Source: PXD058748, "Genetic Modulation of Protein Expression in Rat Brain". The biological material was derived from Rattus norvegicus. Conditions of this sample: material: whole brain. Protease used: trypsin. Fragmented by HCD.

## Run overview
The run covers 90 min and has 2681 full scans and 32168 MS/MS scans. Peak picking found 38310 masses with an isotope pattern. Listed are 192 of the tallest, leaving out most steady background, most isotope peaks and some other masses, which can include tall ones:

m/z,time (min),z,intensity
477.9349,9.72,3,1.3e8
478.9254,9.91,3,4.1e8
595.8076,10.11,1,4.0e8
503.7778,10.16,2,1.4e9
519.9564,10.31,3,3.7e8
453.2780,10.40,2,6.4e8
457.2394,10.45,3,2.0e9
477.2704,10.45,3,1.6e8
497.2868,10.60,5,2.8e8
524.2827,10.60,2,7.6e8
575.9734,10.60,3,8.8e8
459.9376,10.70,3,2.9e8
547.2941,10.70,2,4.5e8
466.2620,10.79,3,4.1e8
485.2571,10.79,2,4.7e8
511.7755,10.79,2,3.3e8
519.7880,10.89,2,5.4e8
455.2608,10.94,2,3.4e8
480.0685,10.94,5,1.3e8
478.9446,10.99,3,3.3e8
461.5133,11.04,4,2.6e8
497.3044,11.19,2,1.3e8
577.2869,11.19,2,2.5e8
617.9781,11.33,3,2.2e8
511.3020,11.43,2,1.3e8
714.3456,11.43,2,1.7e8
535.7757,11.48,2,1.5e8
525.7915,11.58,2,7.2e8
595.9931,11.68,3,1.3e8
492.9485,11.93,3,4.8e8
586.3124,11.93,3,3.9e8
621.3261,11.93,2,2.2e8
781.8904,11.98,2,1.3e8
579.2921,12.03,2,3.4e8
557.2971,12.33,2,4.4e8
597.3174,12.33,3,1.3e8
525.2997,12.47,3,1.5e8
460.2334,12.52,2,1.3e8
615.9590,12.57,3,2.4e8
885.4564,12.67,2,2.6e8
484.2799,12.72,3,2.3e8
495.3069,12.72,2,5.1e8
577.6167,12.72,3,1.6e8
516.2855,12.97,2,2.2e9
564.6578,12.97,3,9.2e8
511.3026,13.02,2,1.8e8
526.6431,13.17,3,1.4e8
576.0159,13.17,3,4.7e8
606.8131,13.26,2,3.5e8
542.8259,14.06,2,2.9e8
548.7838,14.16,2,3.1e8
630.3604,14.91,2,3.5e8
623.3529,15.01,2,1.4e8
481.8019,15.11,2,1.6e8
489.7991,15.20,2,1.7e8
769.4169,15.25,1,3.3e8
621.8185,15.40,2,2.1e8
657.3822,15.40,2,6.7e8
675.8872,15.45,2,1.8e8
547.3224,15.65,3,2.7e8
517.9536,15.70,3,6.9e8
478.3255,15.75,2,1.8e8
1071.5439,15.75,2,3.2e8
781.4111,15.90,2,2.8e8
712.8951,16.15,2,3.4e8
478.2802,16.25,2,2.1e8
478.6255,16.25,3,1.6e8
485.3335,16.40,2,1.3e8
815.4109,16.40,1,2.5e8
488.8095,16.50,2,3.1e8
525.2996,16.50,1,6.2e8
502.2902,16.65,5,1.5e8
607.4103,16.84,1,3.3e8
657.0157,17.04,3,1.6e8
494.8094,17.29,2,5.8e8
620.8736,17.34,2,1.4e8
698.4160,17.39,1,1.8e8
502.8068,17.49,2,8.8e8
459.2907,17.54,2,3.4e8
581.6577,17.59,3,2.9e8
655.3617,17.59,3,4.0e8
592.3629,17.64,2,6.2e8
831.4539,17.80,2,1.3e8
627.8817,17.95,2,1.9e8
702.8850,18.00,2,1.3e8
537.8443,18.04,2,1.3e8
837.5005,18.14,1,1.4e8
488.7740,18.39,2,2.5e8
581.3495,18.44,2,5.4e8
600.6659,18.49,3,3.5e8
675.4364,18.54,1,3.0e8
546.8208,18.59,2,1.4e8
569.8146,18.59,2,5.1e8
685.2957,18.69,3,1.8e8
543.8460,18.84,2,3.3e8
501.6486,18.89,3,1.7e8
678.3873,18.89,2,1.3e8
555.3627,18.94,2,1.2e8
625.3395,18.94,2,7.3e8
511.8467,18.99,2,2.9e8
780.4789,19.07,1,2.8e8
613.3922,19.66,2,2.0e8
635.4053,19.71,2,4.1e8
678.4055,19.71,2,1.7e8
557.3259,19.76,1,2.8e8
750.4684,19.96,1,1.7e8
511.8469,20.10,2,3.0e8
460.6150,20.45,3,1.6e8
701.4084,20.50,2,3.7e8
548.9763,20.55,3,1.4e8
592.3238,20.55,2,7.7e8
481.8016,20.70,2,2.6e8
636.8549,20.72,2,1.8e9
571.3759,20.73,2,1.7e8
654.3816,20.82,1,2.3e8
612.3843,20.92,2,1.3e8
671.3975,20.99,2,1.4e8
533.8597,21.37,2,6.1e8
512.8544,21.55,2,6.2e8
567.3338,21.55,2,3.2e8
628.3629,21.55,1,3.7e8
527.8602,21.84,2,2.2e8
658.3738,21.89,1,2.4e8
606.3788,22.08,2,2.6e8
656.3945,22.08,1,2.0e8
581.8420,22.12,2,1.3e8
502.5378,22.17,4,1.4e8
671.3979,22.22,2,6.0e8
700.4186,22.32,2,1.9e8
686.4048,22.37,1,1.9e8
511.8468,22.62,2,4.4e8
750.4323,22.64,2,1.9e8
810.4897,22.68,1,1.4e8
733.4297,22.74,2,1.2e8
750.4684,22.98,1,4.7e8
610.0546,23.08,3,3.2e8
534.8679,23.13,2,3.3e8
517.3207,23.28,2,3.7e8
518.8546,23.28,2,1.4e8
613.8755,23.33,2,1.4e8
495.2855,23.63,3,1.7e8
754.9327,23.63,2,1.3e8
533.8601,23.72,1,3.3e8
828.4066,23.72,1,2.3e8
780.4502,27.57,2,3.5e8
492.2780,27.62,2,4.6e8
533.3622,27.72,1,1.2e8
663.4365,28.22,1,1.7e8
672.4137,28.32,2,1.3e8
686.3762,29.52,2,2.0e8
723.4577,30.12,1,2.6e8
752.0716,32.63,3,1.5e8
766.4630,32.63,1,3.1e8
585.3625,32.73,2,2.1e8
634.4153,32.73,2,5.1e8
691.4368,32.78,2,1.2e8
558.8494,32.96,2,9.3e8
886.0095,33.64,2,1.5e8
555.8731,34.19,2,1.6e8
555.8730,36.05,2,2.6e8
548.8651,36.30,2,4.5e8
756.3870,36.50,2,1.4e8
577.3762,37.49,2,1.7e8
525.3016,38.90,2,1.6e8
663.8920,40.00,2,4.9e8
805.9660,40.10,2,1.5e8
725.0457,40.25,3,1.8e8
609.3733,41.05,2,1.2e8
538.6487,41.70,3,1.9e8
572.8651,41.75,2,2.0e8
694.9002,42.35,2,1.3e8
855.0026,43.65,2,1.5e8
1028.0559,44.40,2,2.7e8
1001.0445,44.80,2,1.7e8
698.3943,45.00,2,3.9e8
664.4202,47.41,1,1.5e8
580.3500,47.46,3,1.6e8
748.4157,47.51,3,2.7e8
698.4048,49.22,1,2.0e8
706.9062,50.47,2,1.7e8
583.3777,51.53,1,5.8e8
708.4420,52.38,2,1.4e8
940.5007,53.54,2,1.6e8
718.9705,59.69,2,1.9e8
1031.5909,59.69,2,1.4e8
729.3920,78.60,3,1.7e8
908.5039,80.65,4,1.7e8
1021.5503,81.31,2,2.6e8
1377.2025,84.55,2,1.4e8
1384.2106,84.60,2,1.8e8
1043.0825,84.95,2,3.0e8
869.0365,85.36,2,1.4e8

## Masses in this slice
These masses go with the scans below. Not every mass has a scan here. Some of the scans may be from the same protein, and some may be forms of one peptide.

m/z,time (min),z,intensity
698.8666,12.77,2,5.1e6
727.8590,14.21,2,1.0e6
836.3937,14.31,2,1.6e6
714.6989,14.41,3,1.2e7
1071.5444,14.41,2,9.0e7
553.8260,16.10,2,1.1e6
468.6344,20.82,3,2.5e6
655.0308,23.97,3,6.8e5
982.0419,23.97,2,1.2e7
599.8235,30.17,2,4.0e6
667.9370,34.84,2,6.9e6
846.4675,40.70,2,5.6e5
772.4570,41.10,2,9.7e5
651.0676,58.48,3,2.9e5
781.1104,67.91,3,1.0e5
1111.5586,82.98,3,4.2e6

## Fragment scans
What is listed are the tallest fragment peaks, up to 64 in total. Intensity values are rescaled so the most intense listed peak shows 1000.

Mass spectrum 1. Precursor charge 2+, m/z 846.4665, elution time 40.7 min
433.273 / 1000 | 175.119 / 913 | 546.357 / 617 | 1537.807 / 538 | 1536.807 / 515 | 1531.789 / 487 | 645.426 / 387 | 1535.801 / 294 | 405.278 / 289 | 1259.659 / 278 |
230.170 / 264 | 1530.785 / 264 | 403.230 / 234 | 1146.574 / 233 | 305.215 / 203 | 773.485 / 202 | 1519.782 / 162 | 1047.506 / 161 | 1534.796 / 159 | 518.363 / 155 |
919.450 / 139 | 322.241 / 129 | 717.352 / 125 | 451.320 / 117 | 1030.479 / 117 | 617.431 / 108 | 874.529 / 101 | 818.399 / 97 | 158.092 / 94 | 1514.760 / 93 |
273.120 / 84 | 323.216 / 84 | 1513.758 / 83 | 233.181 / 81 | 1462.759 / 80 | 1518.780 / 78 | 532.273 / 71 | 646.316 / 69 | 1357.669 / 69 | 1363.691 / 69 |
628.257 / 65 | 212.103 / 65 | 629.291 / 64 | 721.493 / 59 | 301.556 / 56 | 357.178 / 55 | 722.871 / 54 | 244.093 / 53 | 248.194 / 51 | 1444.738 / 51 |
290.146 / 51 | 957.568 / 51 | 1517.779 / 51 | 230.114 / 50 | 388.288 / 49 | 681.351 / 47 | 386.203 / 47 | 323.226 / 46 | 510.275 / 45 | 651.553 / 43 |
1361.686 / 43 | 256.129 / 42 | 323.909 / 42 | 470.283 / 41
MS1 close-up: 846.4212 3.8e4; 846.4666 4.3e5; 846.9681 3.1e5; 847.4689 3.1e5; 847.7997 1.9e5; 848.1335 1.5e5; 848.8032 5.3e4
Ion assignments: 175.119 y1 +R | 290.146 y2 +D | 403.230 y3 +L | 532.273 y4 +E | 646.316 y5 +N | 717.352 y6 +A | 818.399 y7 +T | 919.450 y8 +T | 1047.506 y9 +Q | 1146.574 y10 +V | 1259.659 y11 +L | 433.273 b1 +[TMTpro]-Q | 546.357 b2 +L | 645.426 b3 +V | 773.485 b4 +Q | 874.529 b5 +T | 158.092 y1-NH3 | 273.120 y2-NH3 | 386.203 y3-NH3 | 629.291 y5-NH3 | 1030.479 y9-NH3 | 957.568 b6-H2O | 405.278 a1 | 518.363 a2 | 617.431 a3 | 212.103 QT-H2O internal | 230.114 QT internal | 244.093 NE internal | 357.178 NEL internal | 305.215 cleaved tag
Top candidate: [TMTpro]-QLVQTTANELDR 99%
Source protein: Signal transducer and activator of transcription (Stat2, Q5XI26)

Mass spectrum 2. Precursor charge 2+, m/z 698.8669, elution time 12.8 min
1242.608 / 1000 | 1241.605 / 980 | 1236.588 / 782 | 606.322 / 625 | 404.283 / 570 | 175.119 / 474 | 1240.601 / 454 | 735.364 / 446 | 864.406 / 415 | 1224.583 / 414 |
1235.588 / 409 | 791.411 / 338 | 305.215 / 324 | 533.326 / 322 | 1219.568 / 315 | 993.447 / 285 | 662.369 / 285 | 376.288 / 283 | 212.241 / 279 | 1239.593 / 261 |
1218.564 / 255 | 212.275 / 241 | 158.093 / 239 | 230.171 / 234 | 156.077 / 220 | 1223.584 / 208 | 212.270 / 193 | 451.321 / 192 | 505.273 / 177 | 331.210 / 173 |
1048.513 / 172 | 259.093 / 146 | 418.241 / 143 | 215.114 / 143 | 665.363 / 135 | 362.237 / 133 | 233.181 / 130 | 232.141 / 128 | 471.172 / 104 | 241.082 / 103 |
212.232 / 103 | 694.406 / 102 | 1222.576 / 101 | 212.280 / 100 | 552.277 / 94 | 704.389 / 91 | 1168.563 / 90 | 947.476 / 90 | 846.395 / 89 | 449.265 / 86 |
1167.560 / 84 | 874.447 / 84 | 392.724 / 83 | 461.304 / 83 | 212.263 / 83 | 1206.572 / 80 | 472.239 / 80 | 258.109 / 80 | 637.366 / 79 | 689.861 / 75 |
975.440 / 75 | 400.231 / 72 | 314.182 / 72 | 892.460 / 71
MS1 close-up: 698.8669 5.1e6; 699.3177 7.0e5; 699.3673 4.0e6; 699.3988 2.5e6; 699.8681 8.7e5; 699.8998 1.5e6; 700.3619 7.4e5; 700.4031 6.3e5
Ion assignments: 175.119 y1 +R | 232.141 y2 +G | 331.210 y3 +V | 418.241 y4 +S | 505.273 y5 +S | 606.322 y6 +T | 735.364 y7 +E | 864.406 y8 +E | 993.447 y9 +E | 404.283 b1 +[TMTpro]-V | 533.326 b2 +E | 662.369 b3 +E | 791.411 b4 +E | 892.460 b5 +T | 158.093 y1-NH3 | 215.114 y2-NH3 | 314.182 y3-NH3 | 400.231 y4-H2O | 846.395 y8-H2O | 975.440 y9-H2O | 874.447 b5-H2O | 1048.513 b7-H2O | 376.288 a1 | 689.861 prec-H2O++ | 305.215 cleaved tag
Top candidate: [TMTpro]-VEEETSSVGR 99%
Source protein: 5-azacytidine-induced protein 2 (Azi2, Q4KMA0)

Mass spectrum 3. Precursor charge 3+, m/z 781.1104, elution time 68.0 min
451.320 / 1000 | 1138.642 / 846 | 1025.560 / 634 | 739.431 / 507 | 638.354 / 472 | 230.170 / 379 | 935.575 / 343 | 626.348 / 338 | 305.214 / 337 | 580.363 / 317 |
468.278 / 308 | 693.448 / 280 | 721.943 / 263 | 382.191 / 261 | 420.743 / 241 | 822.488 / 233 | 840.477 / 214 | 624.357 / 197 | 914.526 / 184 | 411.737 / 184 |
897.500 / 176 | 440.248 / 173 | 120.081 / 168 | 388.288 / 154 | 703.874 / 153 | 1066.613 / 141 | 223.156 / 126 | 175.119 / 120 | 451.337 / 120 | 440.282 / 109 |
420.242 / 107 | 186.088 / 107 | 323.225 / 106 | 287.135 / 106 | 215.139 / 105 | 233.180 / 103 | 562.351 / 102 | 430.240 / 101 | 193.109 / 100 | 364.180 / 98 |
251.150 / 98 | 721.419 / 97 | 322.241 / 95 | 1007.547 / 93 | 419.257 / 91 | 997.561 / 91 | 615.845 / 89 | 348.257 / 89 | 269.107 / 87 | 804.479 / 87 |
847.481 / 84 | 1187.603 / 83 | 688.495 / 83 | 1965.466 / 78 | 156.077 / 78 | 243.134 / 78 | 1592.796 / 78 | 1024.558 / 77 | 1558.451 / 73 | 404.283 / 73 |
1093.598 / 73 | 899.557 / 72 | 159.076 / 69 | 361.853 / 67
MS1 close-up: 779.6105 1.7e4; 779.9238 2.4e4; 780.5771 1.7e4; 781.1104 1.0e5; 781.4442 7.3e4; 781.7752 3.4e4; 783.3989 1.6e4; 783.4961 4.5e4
Ion assignments: 451.320 y1 +K[TMTpro] | 580.363 y2 +E | 693.448 y3 +L | 822.488 y4 +E | 935.575 y5 +I | 1066.613 y6 +M | 468.278 b1 +[TMTpro]-Y | 626.348 b3 +GT | 739.431 b4 +L | 840.477 b5 +T | 897.500 b6 +G | 1025.560 b7 +Q | 1138.642 b8 +L | 638.354 b9++ +H | 703.874 b10++ +M | 562.351 y2-H2O | 804.479 y4-H2O | 721.419 b4-H2O | 1007.547 b7-H2O | 440.282 a1 | 997.561 a7 | 159.076 GT internal | 186.088 GQ internal | 215.139 TL internal | 223.156 LH-CO internal | 243.134 IE internal | 251.150 LH internal | 269.107 HM internal | 287.135 TGQ internal | 382.191 LHM internal | 305.214 cleaved tag
Top candidate: [TMTpro]-YGTLTGQLHMIELEK[TMTpro] 99%
Source protein: Multiple PDZ domain protein (Mpdz, O55164)

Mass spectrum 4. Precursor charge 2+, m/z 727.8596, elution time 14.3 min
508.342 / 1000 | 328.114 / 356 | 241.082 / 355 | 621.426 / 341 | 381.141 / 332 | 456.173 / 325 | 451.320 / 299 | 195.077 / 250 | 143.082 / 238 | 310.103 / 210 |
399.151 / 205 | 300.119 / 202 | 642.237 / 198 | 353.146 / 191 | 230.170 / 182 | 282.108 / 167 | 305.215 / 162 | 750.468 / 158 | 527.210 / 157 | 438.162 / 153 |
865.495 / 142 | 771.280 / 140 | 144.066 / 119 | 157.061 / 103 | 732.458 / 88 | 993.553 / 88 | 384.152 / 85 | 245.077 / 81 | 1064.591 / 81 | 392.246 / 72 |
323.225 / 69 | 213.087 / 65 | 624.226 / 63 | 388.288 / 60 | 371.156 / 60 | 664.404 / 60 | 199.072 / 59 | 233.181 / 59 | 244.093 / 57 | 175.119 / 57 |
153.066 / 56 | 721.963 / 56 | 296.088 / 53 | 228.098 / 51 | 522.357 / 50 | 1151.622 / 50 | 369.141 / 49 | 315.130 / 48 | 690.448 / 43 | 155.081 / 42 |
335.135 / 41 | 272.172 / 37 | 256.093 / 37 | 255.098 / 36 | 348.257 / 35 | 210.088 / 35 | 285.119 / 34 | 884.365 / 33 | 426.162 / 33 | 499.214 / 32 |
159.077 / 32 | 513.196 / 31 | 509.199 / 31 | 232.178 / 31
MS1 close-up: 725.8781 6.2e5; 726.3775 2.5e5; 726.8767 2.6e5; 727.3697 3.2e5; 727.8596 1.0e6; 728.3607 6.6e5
Ion assignments: 451.320 y1 +K[TMTpro] | 508.342 y2 +G | 621.426 y3 +I | 750.468 y4 +E | 865.495 y5 +D | 993.553 y7 +GA | 1064.591 y8 +A | 1151.622 y9 +S | 732.458 y4-H2O | 244.093 GAD internal | 315.130 AGAD internal | 305.215 cleaved tag
Top candidate: [Acetyl]-M[Oxidation]NSAGADEIGK[TMTpro] 99%
Source protein: DAZ-associated protein 1 (Dazap1, A0A8J8XF56)

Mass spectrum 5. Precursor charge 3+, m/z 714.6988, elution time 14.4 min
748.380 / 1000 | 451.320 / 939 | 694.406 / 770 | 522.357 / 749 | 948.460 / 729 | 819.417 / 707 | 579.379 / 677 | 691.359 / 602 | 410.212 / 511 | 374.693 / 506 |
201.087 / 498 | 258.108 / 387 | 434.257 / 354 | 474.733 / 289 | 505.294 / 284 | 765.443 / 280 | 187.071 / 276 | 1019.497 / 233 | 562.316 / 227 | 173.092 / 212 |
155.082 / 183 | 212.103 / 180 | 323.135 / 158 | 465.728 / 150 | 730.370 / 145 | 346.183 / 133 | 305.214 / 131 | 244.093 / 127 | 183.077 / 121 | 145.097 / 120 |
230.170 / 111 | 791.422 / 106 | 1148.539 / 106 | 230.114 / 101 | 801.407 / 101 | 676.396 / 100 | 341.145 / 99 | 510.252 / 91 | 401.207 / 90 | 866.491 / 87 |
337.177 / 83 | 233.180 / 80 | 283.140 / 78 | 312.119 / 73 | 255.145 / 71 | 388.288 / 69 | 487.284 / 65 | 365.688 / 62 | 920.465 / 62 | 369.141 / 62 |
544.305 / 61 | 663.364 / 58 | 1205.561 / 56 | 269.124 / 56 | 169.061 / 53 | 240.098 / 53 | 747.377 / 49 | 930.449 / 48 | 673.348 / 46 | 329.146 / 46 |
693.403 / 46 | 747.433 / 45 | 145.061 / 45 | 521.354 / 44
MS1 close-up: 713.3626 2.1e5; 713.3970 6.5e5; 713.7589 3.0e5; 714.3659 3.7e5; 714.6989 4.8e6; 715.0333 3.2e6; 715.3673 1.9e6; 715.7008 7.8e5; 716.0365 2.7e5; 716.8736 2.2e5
Ion assignments: 451.320 y1 +K[TMTpro] | 522.357 y2 +A | 579.379 y3 +G | 694.406 y4 +D | 765.443 y5 +A | 866.491 y6 +T | 434.257 b1 +[TMTpro]-E | 505.294 b2 +A | 562.316 b3 +G | 691.359 b4 +E | 748.380 b5 +G | 819.417 b6 +A | 948.460 b7 +E | 1019.497 b8 +A | 1148.539 b9 +E | 1205.561 b10 +G | 676.396 y4-H2O | 747.433 y5-H2O | 487.284 b2-H2O | 544.305 b3-H2O | 673.348 b4-H2O | 730.370 b5-H2O | 801.407 b6-H2O | 930.449 b7-H2O | 663.364 a4 | 791.422 a6 | 920.465 a7 | 145.097 AT-CO internal | 155.082 AT-H2O internal | 169.061 GE-H2O internal | 173.092 AT internal | 183.077 AE-H2O internal | 187.071 GE internal | 201.087 AE internal | 212.103 GAT-H2O internal | 230.114 GAT internal | 240.098 AGE-H2O internal | 244.093 GEG internal | 258.108 AGE internal | 329.146 GAEA internal | 305.214 cleaved tag
Top candidate: [TMTpro]-EAGEGAEAEGATADGAK[TMTpro] 99%
Source protein: Myristoylated alanine-rich C-kinase substrate (Marcks, P30009)

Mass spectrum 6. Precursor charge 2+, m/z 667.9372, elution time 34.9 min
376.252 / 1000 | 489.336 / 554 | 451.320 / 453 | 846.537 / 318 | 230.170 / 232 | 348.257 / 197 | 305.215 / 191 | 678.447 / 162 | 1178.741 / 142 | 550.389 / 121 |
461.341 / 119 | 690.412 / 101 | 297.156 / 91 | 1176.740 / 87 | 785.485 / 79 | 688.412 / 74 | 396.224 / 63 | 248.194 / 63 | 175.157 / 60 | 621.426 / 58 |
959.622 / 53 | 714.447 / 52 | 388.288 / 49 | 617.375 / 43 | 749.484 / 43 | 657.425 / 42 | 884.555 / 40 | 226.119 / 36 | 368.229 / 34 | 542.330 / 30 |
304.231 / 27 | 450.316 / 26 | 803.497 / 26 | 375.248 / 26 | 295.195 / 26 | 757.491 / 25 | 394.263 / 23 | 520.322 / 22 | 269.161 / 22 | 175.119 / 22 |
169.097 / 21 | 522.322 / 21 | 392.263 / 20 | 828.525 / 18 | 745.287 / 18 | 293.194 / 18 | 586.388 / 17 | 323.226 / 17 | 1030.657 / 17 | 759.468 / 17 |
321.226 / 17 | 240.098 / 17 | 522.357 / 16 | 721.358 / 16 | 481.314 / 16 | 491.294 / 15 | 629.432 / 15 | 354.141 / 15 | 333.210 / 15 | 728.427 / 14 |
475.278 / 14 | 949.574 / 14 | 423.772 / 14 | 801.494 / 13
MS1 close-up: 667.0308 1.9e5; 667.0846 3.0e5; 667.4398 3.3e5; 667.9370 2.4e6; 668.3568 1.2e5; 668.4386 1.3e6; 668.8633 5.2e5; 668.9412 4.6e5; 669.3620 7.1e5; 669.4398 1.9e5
Ion assignments: 451.320 y1 +K[TMTpro] | 550.389 y2 +V | 621.426 y3 +A | 678.447 y4 +G | 749.484 y5 +A | 375.248 y5++ | 846.537 y6 +P | 423.772 y6++ | 959.622 y7 +L | 376.252 b1 +[TMTpro]-A | 489.336 b2 +L | 586.388 b3 +P | 657.425 b4 +A | 714.447 b5 +G | 785.485 b6 +A | 884.555 b7 +V | 348.257 a1 | 461.341 a2 | 629.432 a4 | 757.491 a6 | 169.097 PA internal | 226.119 PAG internal | 297.156 PAGA internal | 396.224 PAGAV internal | 305.215 cleaved tag
Top candidate: [TMTpro]-ALPAGAVK[TMTpro] 99%
Source protein: Large ribosomal subunit protein eL6 (Rpl6, P21533)

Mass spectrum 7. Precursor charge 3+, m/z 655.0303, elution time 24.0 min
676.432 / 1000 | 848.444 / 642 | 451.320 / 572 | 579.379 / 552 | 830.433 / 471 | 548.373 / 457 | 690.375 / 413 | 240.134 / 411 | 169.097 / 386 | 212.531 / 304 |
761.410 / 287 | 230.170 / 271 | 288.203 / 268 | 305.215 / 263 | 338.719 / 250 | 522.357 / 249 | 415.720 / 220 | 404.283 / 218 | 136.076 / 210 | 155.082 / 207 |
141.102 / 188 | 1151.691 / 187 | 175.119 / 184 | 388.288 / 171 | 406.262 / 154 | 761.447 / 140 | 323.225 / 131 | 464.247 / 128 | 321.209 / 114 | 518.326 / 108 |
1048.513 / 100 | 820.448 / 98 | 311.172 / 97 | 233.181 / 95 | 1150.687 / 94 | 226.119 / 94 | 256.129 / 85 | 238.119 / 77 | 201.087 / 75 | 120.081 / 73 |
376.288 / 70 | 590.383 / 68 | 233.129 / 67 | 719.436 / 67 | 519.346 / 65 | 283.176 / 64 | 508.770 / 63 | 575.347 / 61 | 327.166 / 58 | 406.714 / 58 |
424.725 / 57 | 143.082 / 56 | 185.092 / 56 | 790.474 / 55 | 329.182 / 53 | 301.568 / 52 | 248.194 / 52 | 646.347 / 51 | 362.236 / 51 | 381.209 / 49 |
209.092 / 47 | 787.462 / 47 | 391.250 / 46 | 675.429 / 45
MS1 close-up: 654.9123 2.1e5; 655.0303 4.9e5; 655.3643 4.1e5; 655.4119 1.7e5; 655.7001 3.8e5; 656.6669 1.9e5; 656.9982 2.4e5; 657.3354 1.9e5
Ion assignments: 451.320 y1 +K[TMTpro] | 522.357 y2 +A | 579.379 y3 +G | 676.432 y4 +P | 338.719 y4++ | 404.283 b1 +[TMTpro]-V | 518.326 b2 +N | 575.347 b3 +G | 690.375 b4 +D | 761.410 b5 +A | 848.444 b6 +S | 787.462 y5-H2O | 830.433 b6-H2O | 376.288 a1 | 820.448 a6 | 141.102 PA-CO internal | 143.082 AA internal | 155.082 PG internal | 169.097 PA internal | 185.092 SP internal | 201.087 AE internal | 226.119 PGA internal | 238.119 ASP-H2O internal | 240.134 PAA internal | 256.129 ASP internal | 311.172 PAAA internal | 327.166 ASPA internal | 305.215 cleaved tag
Top candidate: [TMTpro]-VNGDASPAAAEPGAK[TMTpro] 99%
Source protein: Myristoylated alanine-rich C-kinase substrate (Marcks, P30009)

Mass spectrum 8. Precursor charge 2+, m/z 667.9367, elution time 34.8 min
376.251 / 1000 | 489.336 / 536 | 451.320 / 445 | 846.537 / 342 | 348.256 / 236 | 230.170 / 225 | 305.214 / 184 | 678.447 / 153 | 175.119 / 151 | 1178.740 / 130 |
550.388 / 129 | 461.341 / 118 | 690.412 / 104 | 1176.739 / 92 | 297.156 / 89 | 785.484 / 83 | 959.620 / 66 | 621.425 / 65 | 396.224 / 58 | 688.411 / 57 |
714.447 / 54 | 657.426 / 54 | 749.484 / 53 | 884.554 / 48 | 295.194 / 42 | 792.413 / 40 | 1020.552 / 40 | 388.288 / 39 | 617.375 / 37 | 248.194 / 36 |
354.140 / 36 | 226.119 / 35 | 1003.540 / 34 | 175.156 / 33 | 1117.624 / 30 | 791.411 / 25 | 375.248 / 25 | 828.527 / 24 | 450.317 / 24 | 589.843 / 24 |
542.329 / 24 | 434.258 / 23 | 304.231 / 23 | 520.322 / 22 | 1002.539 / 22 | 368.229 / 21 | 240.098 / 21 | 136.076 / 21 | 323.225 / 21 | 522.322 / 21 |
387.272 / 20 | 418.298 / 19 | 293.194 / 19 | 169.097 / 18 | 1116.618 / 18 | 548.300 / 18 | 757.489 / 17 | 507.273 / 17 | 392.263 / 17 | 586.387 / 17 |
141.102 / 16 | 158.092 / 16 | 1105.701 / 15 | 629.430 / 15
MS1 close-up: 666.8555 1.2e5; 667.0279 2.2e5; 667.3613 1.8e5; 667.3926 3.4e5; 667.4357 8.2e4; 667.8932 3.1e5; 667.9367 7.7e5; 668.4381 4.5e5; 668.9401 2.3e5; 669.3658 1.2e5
The same precursor as scan 6 and at about the same time. Recurring here: scan 6's y1, y2, y3, y4, y5, y5++, y6 and y7.
Ion assignments: 451.320 y1 +K[TMTpro] | 550.388 y2 +V | 621.425 y3 +A | 678.447 y4 +G | 749.484 y5 +A | 375.248 y5++ | 846.537 y6 +P | 959.620 y7 +L | 376.251 b1 +[TMTpro]-A | 489.336 b2 +L | 586.387 b3 +P | 657.426 b4 +A | 714.447 b5 +G | 785.484 b6 +A | 884.554 b7 +V | 348.256 a1 | 461.341 a2 | 629.430 a4 | 757.489 a6 | 141.102 PA-CO internal | 169.097 PA internal | 226.119 PAG internal | 297.156 PAGA internal | 396.224 PAGAV internal | 305.214 cleaved tag
Top candidate: [TMTpro]-ALPAGAVK[TMTpro] 99%
Source protein: Large ribosomal subunit protein eL6 (Rpl6, P21533)

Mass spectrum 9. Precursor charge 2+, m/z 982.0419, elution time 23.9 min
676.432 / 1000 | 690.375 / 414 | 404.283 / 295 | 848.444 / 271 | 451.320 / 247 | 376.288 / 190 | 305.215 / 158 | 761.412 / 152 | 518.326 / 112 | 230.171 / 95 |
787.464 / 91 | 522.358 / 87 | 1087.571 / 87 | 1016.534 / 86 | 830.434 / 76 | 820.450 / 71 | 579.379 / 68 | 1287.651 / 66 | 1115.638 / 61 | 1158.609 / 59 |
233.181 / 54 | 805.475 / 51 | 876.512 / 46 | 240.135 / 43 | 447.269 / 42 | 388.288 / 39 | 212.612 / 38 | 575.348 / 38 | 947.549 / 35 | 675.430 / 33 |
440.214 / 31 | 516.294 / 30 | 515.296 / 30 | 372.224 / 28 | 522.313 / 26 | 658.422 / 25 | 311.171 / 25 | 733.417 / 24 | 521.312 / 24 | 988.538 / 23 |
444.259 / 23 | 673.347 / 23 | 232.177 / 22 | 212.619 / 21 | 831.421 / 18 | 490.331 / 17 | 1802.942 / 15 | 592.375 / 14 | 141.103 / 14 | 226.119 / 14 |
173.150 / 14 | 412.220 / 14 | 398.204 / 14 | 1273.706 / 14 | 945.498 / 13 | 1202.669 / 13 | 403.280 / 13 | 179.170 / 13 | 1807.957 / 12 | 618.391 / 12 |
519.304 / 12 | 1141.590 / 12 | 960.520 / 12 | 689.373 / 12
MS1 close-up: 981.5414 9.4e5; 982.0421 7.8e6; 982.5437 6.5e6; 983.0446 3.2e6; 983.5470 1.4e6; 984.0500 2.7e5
Same neutral mass as scan 7, at another charge and at about the same time. The peaks in common include that scan's b3, b4, b5, b6, y1, y2, y3 and y4.
Ion assignments: 451.320 y1 +K[TMTpro] | 522.358 y2 +A | 579.379 y3 +G | 676.432 y4 +P | 805.475 y5 +E | 876.512 y6 +A | 947.549 y7 +A | 1115.638 y9 +PA | 1202.669 y10 +S | 1273.706 y11 +A | 404.283 b1 +[TMTpro]-V | 518.326 b2 +N | 575.348 b3 +G | 690.375 b4 +D | 761.412 b5 +A | 848.444 b6 +S | 945.498 b7 +P | 1016.534 b8 +A | 1087.571 b9 +A | 1158.609 b10 +A | 1287.651 b11 +E | 658.422 y4-H2O | 787.464 y5-H2O | 673.347 b4-NH3 | 830.434 b6-H2O | 831.421 b6-NH3 | 1141.590 b10-NH3 | 376.288 a1 | 490.331 a2 | 733.417 a5 | 820.450 a6 | 988.538 a8 | 226.119 PGA internal | 240.135 PAA internal | 311.171 PAAA internal | 440.214 PAAAE internal | 305.215 cleaved tag
Top candidate: [TMTpro]-VNGDASPAAAEPGAK[TMTpro] 99%
Source protein: Myristoylated alanine-rich C-kinase substrate (Marcks, P30009)

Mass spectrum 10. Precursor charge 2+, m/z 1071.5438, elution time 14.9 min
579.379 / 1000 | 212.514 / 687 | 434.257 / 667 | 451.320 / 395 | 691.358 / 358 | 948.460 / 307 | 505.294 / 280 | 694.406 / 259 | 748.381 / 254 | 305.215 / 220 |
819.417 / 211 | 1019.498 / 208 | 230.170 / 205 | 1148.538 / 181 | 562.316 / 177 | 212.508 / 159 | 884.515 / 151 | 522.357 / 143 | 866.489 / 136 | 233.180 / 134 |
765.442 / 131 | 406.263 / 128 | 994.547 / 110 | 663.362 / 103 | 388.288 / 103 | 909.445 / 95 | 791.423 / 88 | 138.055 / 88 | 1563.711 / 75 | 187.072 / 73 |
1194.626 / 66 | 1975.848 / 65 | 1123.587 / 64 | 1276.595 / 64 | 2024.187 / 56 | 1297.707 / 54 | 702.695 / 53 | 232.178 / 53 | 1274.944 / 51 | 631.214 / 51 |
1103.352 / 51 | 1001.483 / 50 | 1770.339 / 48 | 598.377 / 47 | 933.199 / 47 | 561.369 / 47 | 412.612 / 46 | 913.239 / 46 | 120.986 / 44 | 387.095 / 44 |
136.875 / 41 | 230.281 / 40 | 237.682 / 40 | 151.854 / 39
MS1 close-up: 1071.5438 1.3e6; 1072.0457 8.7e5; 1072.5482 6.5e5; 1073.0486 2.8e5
Same neutral mass as scan 5, at another charge and at about the same time. The peaks in common include scan 5's b8, b9, y1, y2, y3, y4, y5 and y6.
Ion assignments: 451.320 y1 +K[TMTpro] | 522.357 y2 +A | 579.379 y3 +G | 694.406 y4 +D | 765.442 y5 +A | 866.489 y6 +T | 994.547 y8 +GA | 1123.587 y9 +E | 1194.626 y10 +A | 434.257 b1 +[TMTpro]-E | 505.294 b2 +A | 562.316 b3 +G | 691.358 b4 +E | 748.381 b5 +G | 819.417 b6 +A | 948.460 b7 +E | 1019.498 b8 +A | 1148.538 b9 +E | 1276.595 b11 +GA | 1563.711 b14 +TAD | 561.369 y3-H2O | 1001.483 b8-H2O | 406.263 a1 | 663.362 a4 | 791.423 a6 | 187.072 GE internal | 305.215 cleaved tag
Top candidate: [TMTpro]-EAGEGAEAEGATADGAK[TMTpro] 99%
Source protein: Myristoylated alanine-rich C-kinase substrate (Marcks, P30009)

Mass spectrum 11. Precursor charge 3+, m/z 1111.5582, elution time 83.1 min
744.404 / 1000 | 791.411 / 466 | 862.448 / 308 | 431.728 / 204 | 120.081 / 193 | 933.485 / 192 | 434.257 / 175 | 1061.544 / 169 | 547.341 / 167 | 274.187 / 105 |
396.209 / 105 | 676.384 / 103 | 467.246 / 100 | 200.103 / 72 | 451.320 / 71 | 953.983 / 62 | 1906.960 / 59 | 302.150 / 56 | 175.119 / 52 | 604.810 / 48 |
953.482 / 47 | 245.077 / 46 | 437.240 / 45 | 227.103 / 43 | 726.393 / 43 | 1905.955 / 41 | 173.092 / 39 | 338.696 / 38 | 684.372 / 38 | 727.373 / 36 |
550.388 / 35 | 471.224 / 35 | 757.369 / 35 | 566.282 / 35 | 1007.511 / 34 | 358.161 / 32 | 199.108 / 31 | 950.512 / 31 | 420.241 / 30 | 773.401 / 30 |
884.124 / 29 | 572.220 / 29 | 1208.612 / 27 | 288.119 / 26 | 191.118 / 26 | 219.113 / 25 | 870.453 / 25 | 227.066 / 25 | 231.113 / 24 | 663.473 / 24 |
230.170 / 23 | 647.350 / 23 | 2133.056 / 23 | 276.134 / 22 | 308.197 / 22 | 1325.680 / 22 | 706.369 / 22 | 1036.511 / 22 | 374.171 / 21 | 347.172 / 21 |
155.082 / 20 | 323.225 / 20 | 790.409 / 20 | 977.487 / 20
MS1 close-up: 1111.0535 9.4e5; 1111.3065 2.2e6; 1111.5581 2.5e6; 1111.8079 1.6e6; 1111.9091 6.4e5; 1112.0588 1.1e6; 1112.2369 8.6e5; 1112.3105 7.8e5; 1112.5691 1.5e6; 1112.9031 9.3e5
Ion assignments: 175.119 y1 +R | 338.696 y6++ | 676.384 b3 +[TMTpro]-NWA | 791.411 b4 +D | 862.448 b5 +A | 773.401 b4-H2O | 120.081 immonium F
Top candidate: [TMTpro]-NWADAQSQLRHIEAAFDQEAAAVLM[Oxidation]AR 60%
Source protein: Protein transport protein SEC23 (Sec23b, A0A8I5ZKS5), if the peptide is right

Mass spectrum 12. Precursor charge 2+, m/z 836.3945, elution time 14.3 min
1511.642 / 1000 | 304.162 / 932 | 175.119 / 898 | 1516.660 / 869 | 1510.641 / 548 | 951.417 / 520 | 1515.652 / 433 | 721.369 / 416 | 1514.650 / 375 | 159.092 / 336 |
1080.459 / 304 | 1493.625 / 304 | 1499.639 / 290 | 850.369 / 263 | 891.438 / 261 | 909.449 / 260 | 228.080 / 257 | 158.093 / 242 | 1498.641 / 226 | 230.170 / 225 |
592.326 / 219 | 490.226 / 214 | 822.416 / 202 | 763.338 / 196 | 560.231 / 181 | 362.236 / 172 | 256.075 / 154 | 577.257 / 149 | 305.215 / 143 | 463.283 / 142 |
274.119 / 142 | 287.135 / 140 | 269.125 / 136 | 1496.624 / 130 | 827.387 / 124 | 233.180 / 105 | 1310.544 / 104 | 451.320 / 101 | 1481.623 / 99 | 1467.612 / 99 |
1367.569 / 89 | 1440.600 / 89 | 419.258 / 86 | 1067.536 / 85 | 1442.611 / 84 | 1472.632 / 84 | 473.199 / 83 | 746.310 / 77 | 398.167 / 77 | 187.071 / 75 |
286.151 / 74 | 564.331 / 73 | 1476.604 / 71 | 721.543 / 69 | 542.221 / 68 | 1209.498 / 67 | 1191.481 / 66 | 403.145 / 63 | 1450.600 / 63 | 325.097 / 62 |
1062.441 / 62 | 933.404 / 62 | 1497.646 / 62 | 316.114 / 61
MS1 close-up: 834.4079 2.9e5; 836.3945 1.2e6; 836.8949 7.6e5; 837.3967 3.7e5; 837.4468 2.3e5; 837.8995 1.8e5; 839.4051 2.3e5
Ion assignments: 175.119 y1 +R | 304.162 y2 +E | 490.226 y4 +GE | 577.257 y5 +S | 763.338 y6 +W | 850.369 y7 +S | 951.417 y8 +T | 1080.459 y9 +E | 1209.498 y10 +E | 1310.544 y11 +T | 362.236 b1 +[TMTpro]-G | 463.283 b2 +T | 592.326 b3 +E | 721.369 b4 +E | 822.416 b5 +T | 909.449 b6 +S | 158.093 y1-NH3 | 286.151 y2-H2O | 287.135 y2-NH3 | 473.199 y4-NH3 | 560.231 y5-NH3 | 746.310 y6-NH3 | 933.404 y8-H2O | 1062.441 y9-H2O | 1191.481 y10-H2O | 891.438 b6-H2O | 564.331 a3 | 827.387 prec-H2O++ | 187.071 GE internal | 274.119 SW internal | 316.114 GEE internal | 403.145 SGEE internal | 159.092 immonium W | 305.215 cleaved tag
Top candidate: [TMTpro]-GTEETSWSGEER 99%
Source protein: Splicing factor, arginine/serine-rich 19 (Scaf1, Q63624)

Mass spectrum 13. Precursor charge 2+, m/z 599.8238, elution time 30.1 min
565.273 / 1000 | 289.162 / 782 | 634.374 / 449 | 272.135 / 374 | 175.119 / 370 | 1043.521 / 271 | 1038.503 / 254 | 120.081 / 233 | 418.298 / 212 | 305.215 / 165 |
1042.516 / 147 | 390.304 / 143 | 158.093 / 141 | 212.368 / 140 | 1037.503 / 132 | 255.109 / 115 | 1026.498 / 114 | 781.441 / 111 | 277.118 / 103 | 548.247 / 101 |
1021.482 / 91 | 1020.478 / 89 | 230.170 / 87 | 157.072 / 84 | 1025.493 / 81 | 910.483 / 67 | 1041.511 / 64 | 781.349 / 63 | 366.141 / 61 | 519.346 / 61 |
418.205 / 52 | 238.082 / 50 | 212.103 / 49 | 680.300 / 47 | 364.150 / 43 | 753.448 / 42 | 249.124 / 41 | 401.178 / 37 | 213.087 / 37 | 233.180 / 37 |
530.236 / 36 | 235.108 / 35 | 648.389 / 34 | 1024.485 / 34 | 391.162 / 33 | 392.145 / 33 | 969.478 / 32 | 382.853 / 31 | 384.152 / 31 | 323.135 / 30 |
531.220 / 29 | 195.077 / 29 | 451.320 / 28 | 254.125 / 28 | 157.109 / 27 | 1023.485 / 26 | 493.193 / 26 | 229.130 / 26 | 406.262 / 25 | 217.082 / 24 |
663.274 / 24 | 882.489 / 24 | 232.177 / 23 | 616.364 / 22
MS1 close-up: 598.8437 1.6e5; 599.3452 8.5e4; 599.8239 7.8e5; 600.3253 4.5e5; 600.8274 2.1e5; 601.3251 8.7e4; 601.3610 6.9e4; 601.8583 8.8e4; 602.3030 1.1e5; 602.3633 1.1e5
Ion assignments: 175.119 y1 +R | 289.162 y2 +N | 418.205 y3 +E | 565.273 y4 +F | 680.300 y5 +D | 781.349 y6 +T | 418.298 b1 +[TMTpro]-I | 519.346 b2 +T | 634.374 b3 +D | 781.441 b4 +F | 910.483 b5 +E | 157.109 y1-H2O | 158.093 y1-NH3 | 272.135 y2-NH3 | 401.178 y3-NH3 | 548.247 y4-NH3 | 663.274 y5-NH3 | 616.364 b3-H2O | 390.304 a1 | 753.448 a4 | 882.489 a5 | 217.082 TD internal | 249.124 FE-CO internal | 277.118 FE internal | 364.150 TDF internal | 391.162 FEN internal | 392.145 DFE internal | 493.193 TDFE internal | 120.081 immonium F | 305.215 cleaved tag
Top candidate: [TMTpro]-ITDFENR 99%
Source protein: Ubiquitin carboxyl-terminal hydrolase 7 (Usp7, Q4VSI4)

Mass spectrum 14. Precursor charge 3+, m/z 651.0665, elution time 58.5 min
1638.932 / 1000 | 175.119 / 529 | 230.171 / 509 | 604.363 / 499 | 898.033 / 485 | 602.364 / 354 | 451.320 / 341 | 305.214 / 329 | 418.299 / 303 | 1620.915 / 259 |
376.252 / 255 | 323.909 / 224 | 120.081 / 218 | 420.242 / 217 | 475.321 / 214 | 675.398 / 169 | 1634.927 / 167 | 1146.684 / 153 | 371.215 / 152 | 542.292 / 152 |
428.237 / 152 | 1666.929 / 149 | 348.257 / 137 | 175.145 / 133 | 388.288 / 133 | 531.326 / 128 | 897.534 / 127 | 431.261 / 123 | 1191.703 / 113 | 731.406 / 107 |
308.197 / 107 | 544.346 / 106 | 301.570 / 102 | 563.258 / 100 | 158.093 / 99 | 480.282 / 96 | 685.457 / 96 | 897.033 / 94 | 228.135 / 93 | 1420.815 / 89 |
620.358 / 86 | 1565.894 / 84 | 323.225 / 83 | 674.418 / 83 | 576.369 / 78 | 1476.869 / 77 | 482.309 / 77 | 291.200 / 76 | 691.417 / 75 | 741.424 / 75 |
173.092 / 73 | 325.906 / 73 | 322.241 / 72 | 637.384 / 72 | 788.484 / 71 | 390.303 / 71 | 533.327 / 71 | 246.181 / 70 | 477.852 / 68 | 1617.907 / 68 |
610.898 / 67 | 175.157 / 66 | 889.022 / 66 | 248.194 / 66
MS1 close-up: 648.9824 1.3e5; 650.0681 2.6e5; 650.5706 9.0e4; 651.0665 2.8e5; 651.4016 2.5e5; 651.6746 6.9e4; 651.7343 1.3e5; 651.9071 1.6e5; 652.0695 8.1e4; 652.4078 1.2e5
Ion assignments: 175.119 y1 +R | 531.326 y5 | 602.364 y6 +A | 731.406 y7 +E | 674.418 y10++ +ALK[TMTpro] | 1476.869 y11 +E | 376.252 b1 +[TMTpro]-A | 475.321 b2 +V | 604.363 b3 +E | 675.398 b4 +A | 788.484 b5 +L | 610.898 b6++ +K[TMTpro] | 158.093 y1-NH3 | 1146.684 y8-NH3 | 348.257 a1 | 576.369 a3 | 305.214 cleaved tag
Top candidate: [TMTpro]-AVEALK[TMTpro]EAGSIVR 99%
Source protein: Disks large homolog 2 (Dlg2, Q63622) (or a close relative)

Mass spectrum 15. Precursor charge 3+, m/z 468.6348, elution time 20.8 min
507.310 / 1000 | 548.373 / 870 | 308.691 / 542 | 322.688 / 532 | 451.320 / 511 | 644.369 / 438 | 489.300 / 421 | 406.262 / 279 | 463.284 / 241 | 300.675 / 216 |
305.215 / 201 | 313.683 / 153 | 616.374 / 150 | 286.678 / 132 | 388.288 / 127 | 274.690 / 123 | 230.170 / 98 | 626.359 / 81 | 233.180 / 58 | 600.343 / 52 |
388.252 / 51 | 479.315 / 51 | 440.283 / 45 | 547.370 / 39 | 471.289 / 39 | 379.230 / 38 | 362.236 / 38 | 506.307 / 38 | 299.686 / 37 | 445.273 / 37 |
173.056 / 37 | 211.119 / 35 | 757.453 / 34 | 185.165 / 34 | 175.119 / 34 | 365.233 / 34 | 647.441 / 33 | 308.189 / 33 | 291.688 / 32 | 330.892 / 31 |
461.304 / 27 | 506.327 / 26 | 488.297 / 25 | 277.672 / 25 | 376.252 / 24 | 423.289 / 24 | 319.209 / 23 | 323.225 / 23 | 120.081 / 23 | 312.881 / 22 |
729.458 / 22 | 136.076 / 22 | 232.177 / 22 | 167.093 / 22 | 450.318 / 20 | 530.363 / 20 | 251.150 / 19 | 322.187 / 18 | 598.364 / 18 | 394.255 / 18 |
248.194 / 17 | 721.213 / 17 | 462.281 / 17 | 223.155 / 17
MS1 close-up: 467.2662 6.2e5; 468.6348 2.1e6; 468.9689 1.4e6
Ion assignments: 451.320 y1 +K[TMTpro] | 548.373 y2 +P | 274.690 y2++ | 647.441 y3 +V | 406.262 b1 +[TMTpro]-T | 507.310 b2 +T | 644.369 b3 +H | 322.688 b3++ | 757.453 b4 +L | 379.230 b4++ | 530.363 y2-H2O | 489.300 b2-H2O | 626.359 b3-H2O | 313.683 b3-H2O++ | 479.315 a2 | 616.374 a3 | 729.458 a4 | 223.155 HL-CO internal | 251.150 HL internal | 305.215 cleaved tag
Top candidate: [TMTpro]-TTHLVPK[TMTpro] 99%
Source protein: Sentrin-specific protease 2 (Senp2, Q9EQE1)

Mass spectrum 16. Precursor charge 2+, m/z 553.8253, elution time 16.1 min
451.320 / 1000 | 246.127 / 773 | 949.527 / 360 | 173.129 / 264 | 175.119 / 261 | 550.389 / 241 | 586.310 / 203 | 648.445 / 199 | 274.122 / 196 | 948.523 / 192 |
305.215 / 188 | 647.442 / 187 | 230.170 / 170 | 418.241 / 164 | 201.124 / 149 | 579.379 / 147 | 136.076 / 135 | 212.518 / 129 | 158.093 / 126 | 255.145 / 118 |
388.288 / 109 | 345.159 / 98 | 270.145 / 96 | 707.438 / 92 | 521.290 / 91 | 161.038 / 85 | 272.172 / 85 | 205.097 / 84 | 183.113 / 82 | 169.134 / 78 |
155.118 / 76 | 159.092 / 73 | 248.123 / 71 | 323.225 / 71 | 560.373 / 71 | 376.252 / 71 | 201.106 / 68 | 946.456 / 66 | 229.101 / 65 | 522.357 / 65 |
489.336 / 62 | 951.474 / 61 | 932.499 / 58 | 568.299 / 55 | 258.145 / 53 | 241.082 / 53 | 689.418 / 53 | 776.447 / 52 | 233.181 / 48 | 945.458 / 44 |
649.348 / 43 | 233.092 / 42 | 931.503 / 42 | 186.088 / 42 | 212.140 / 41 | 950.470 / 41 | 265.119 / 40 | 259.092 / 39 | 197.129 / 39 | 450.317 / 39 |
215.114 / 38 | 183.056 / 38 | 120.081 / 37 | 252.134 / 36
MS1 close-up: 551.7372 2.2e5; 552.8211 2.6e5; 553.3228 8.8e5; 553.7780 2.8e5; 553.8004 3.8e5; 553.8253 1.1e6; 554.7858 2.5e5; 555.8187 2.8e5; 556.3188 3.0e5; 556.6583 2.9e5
Ion assignments: 175.119 y1 +R | 418.241 y4 +SVG | 376.252 b1 +[TMTpro]-A | 489.336 b2 +L | 560.373 b3 +A | 689.418 b4 +E | 776.447 b5 +S | 158.093 y1-NH3 | 215.114 y2-NH3 | 305.215 cleaved tag
Top candidate: [TMTpro]-ALAESVGR 90%
Source protein: C-Jun-amino-terminal kinase-interacting protein 1 (Mapk8ip1, Q9R237)

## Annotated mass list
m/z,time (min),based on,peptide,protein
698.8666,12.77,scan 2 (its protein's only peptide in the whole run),[TMTpro]-VEEETSSVGR,Azi2 (rests on one peptide)
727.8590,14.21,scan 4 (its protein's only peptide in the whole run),[Acetyl]-M[Oxidation]NSAGADEIGK[TMTpro],Dazap1 (rests on one peptide)
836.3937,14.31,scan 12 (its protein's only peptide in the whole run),[TMTpro]-GTEETSWSGEER,Scaf1 (rests on one peptide)
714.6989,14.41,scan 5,[TMTpro]-EAGEGAEAEGATADGAK[TMTpro],Marcks
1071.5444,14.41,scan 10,[TMTpro]-EAGEGAEAEGATADGAK[TMTpro],Marcks
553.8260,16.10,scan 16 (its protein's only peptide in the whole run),[TMTpro]-ALAESVGR,Mapk8ip1 (rests on one peptide)
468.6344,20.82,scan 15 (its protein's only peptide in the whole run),[TMTpro]-TTHLVPK[TMTpro],Senp2 (rests on one peptide)
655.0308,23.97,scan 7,[TMTpro]-VNGDASPAAAEPGAK[TMTpro],Marcks
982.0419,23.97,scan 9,[TMTpro]-VNGDASPAAAEPGAK[TMTpro],Marcks
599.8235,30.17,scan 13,[TMTpro]-ITDFENR,Usp7
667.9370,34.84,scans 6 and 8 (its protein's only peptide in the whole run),[TMTpro]-ALPAGAVK[TMTpro],Rpl6 (rests on one peptide)
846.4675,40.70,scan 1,[TMTpro]-QLVQTTANELDR,Stat2
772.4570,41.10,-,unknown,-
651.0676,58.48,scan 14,[TMTpro]-AVEALK[TMTpro]EAGSIVR,Dlg2 (or a close relative)
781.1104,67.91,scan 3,[TMTpro]-YGTLTGQLHMIELEK[TMTpro],Mpdz
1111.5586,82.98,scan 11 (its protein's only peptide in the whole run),[TMTpro]-NWADAQSQLRHIEAAFDQEAAAVLM[Oxidation]AR (uncertain),"Sec23b, if the peptide is right (rests on one peptide)"

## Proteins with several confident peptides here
- Scans 5, 7, 9 and 10: 2 peptides of Myristoylated alanine-rich C-kinase substrate (Marcks, P30009). These scans cover residues 41-55 and 170-186 of its 309 residues.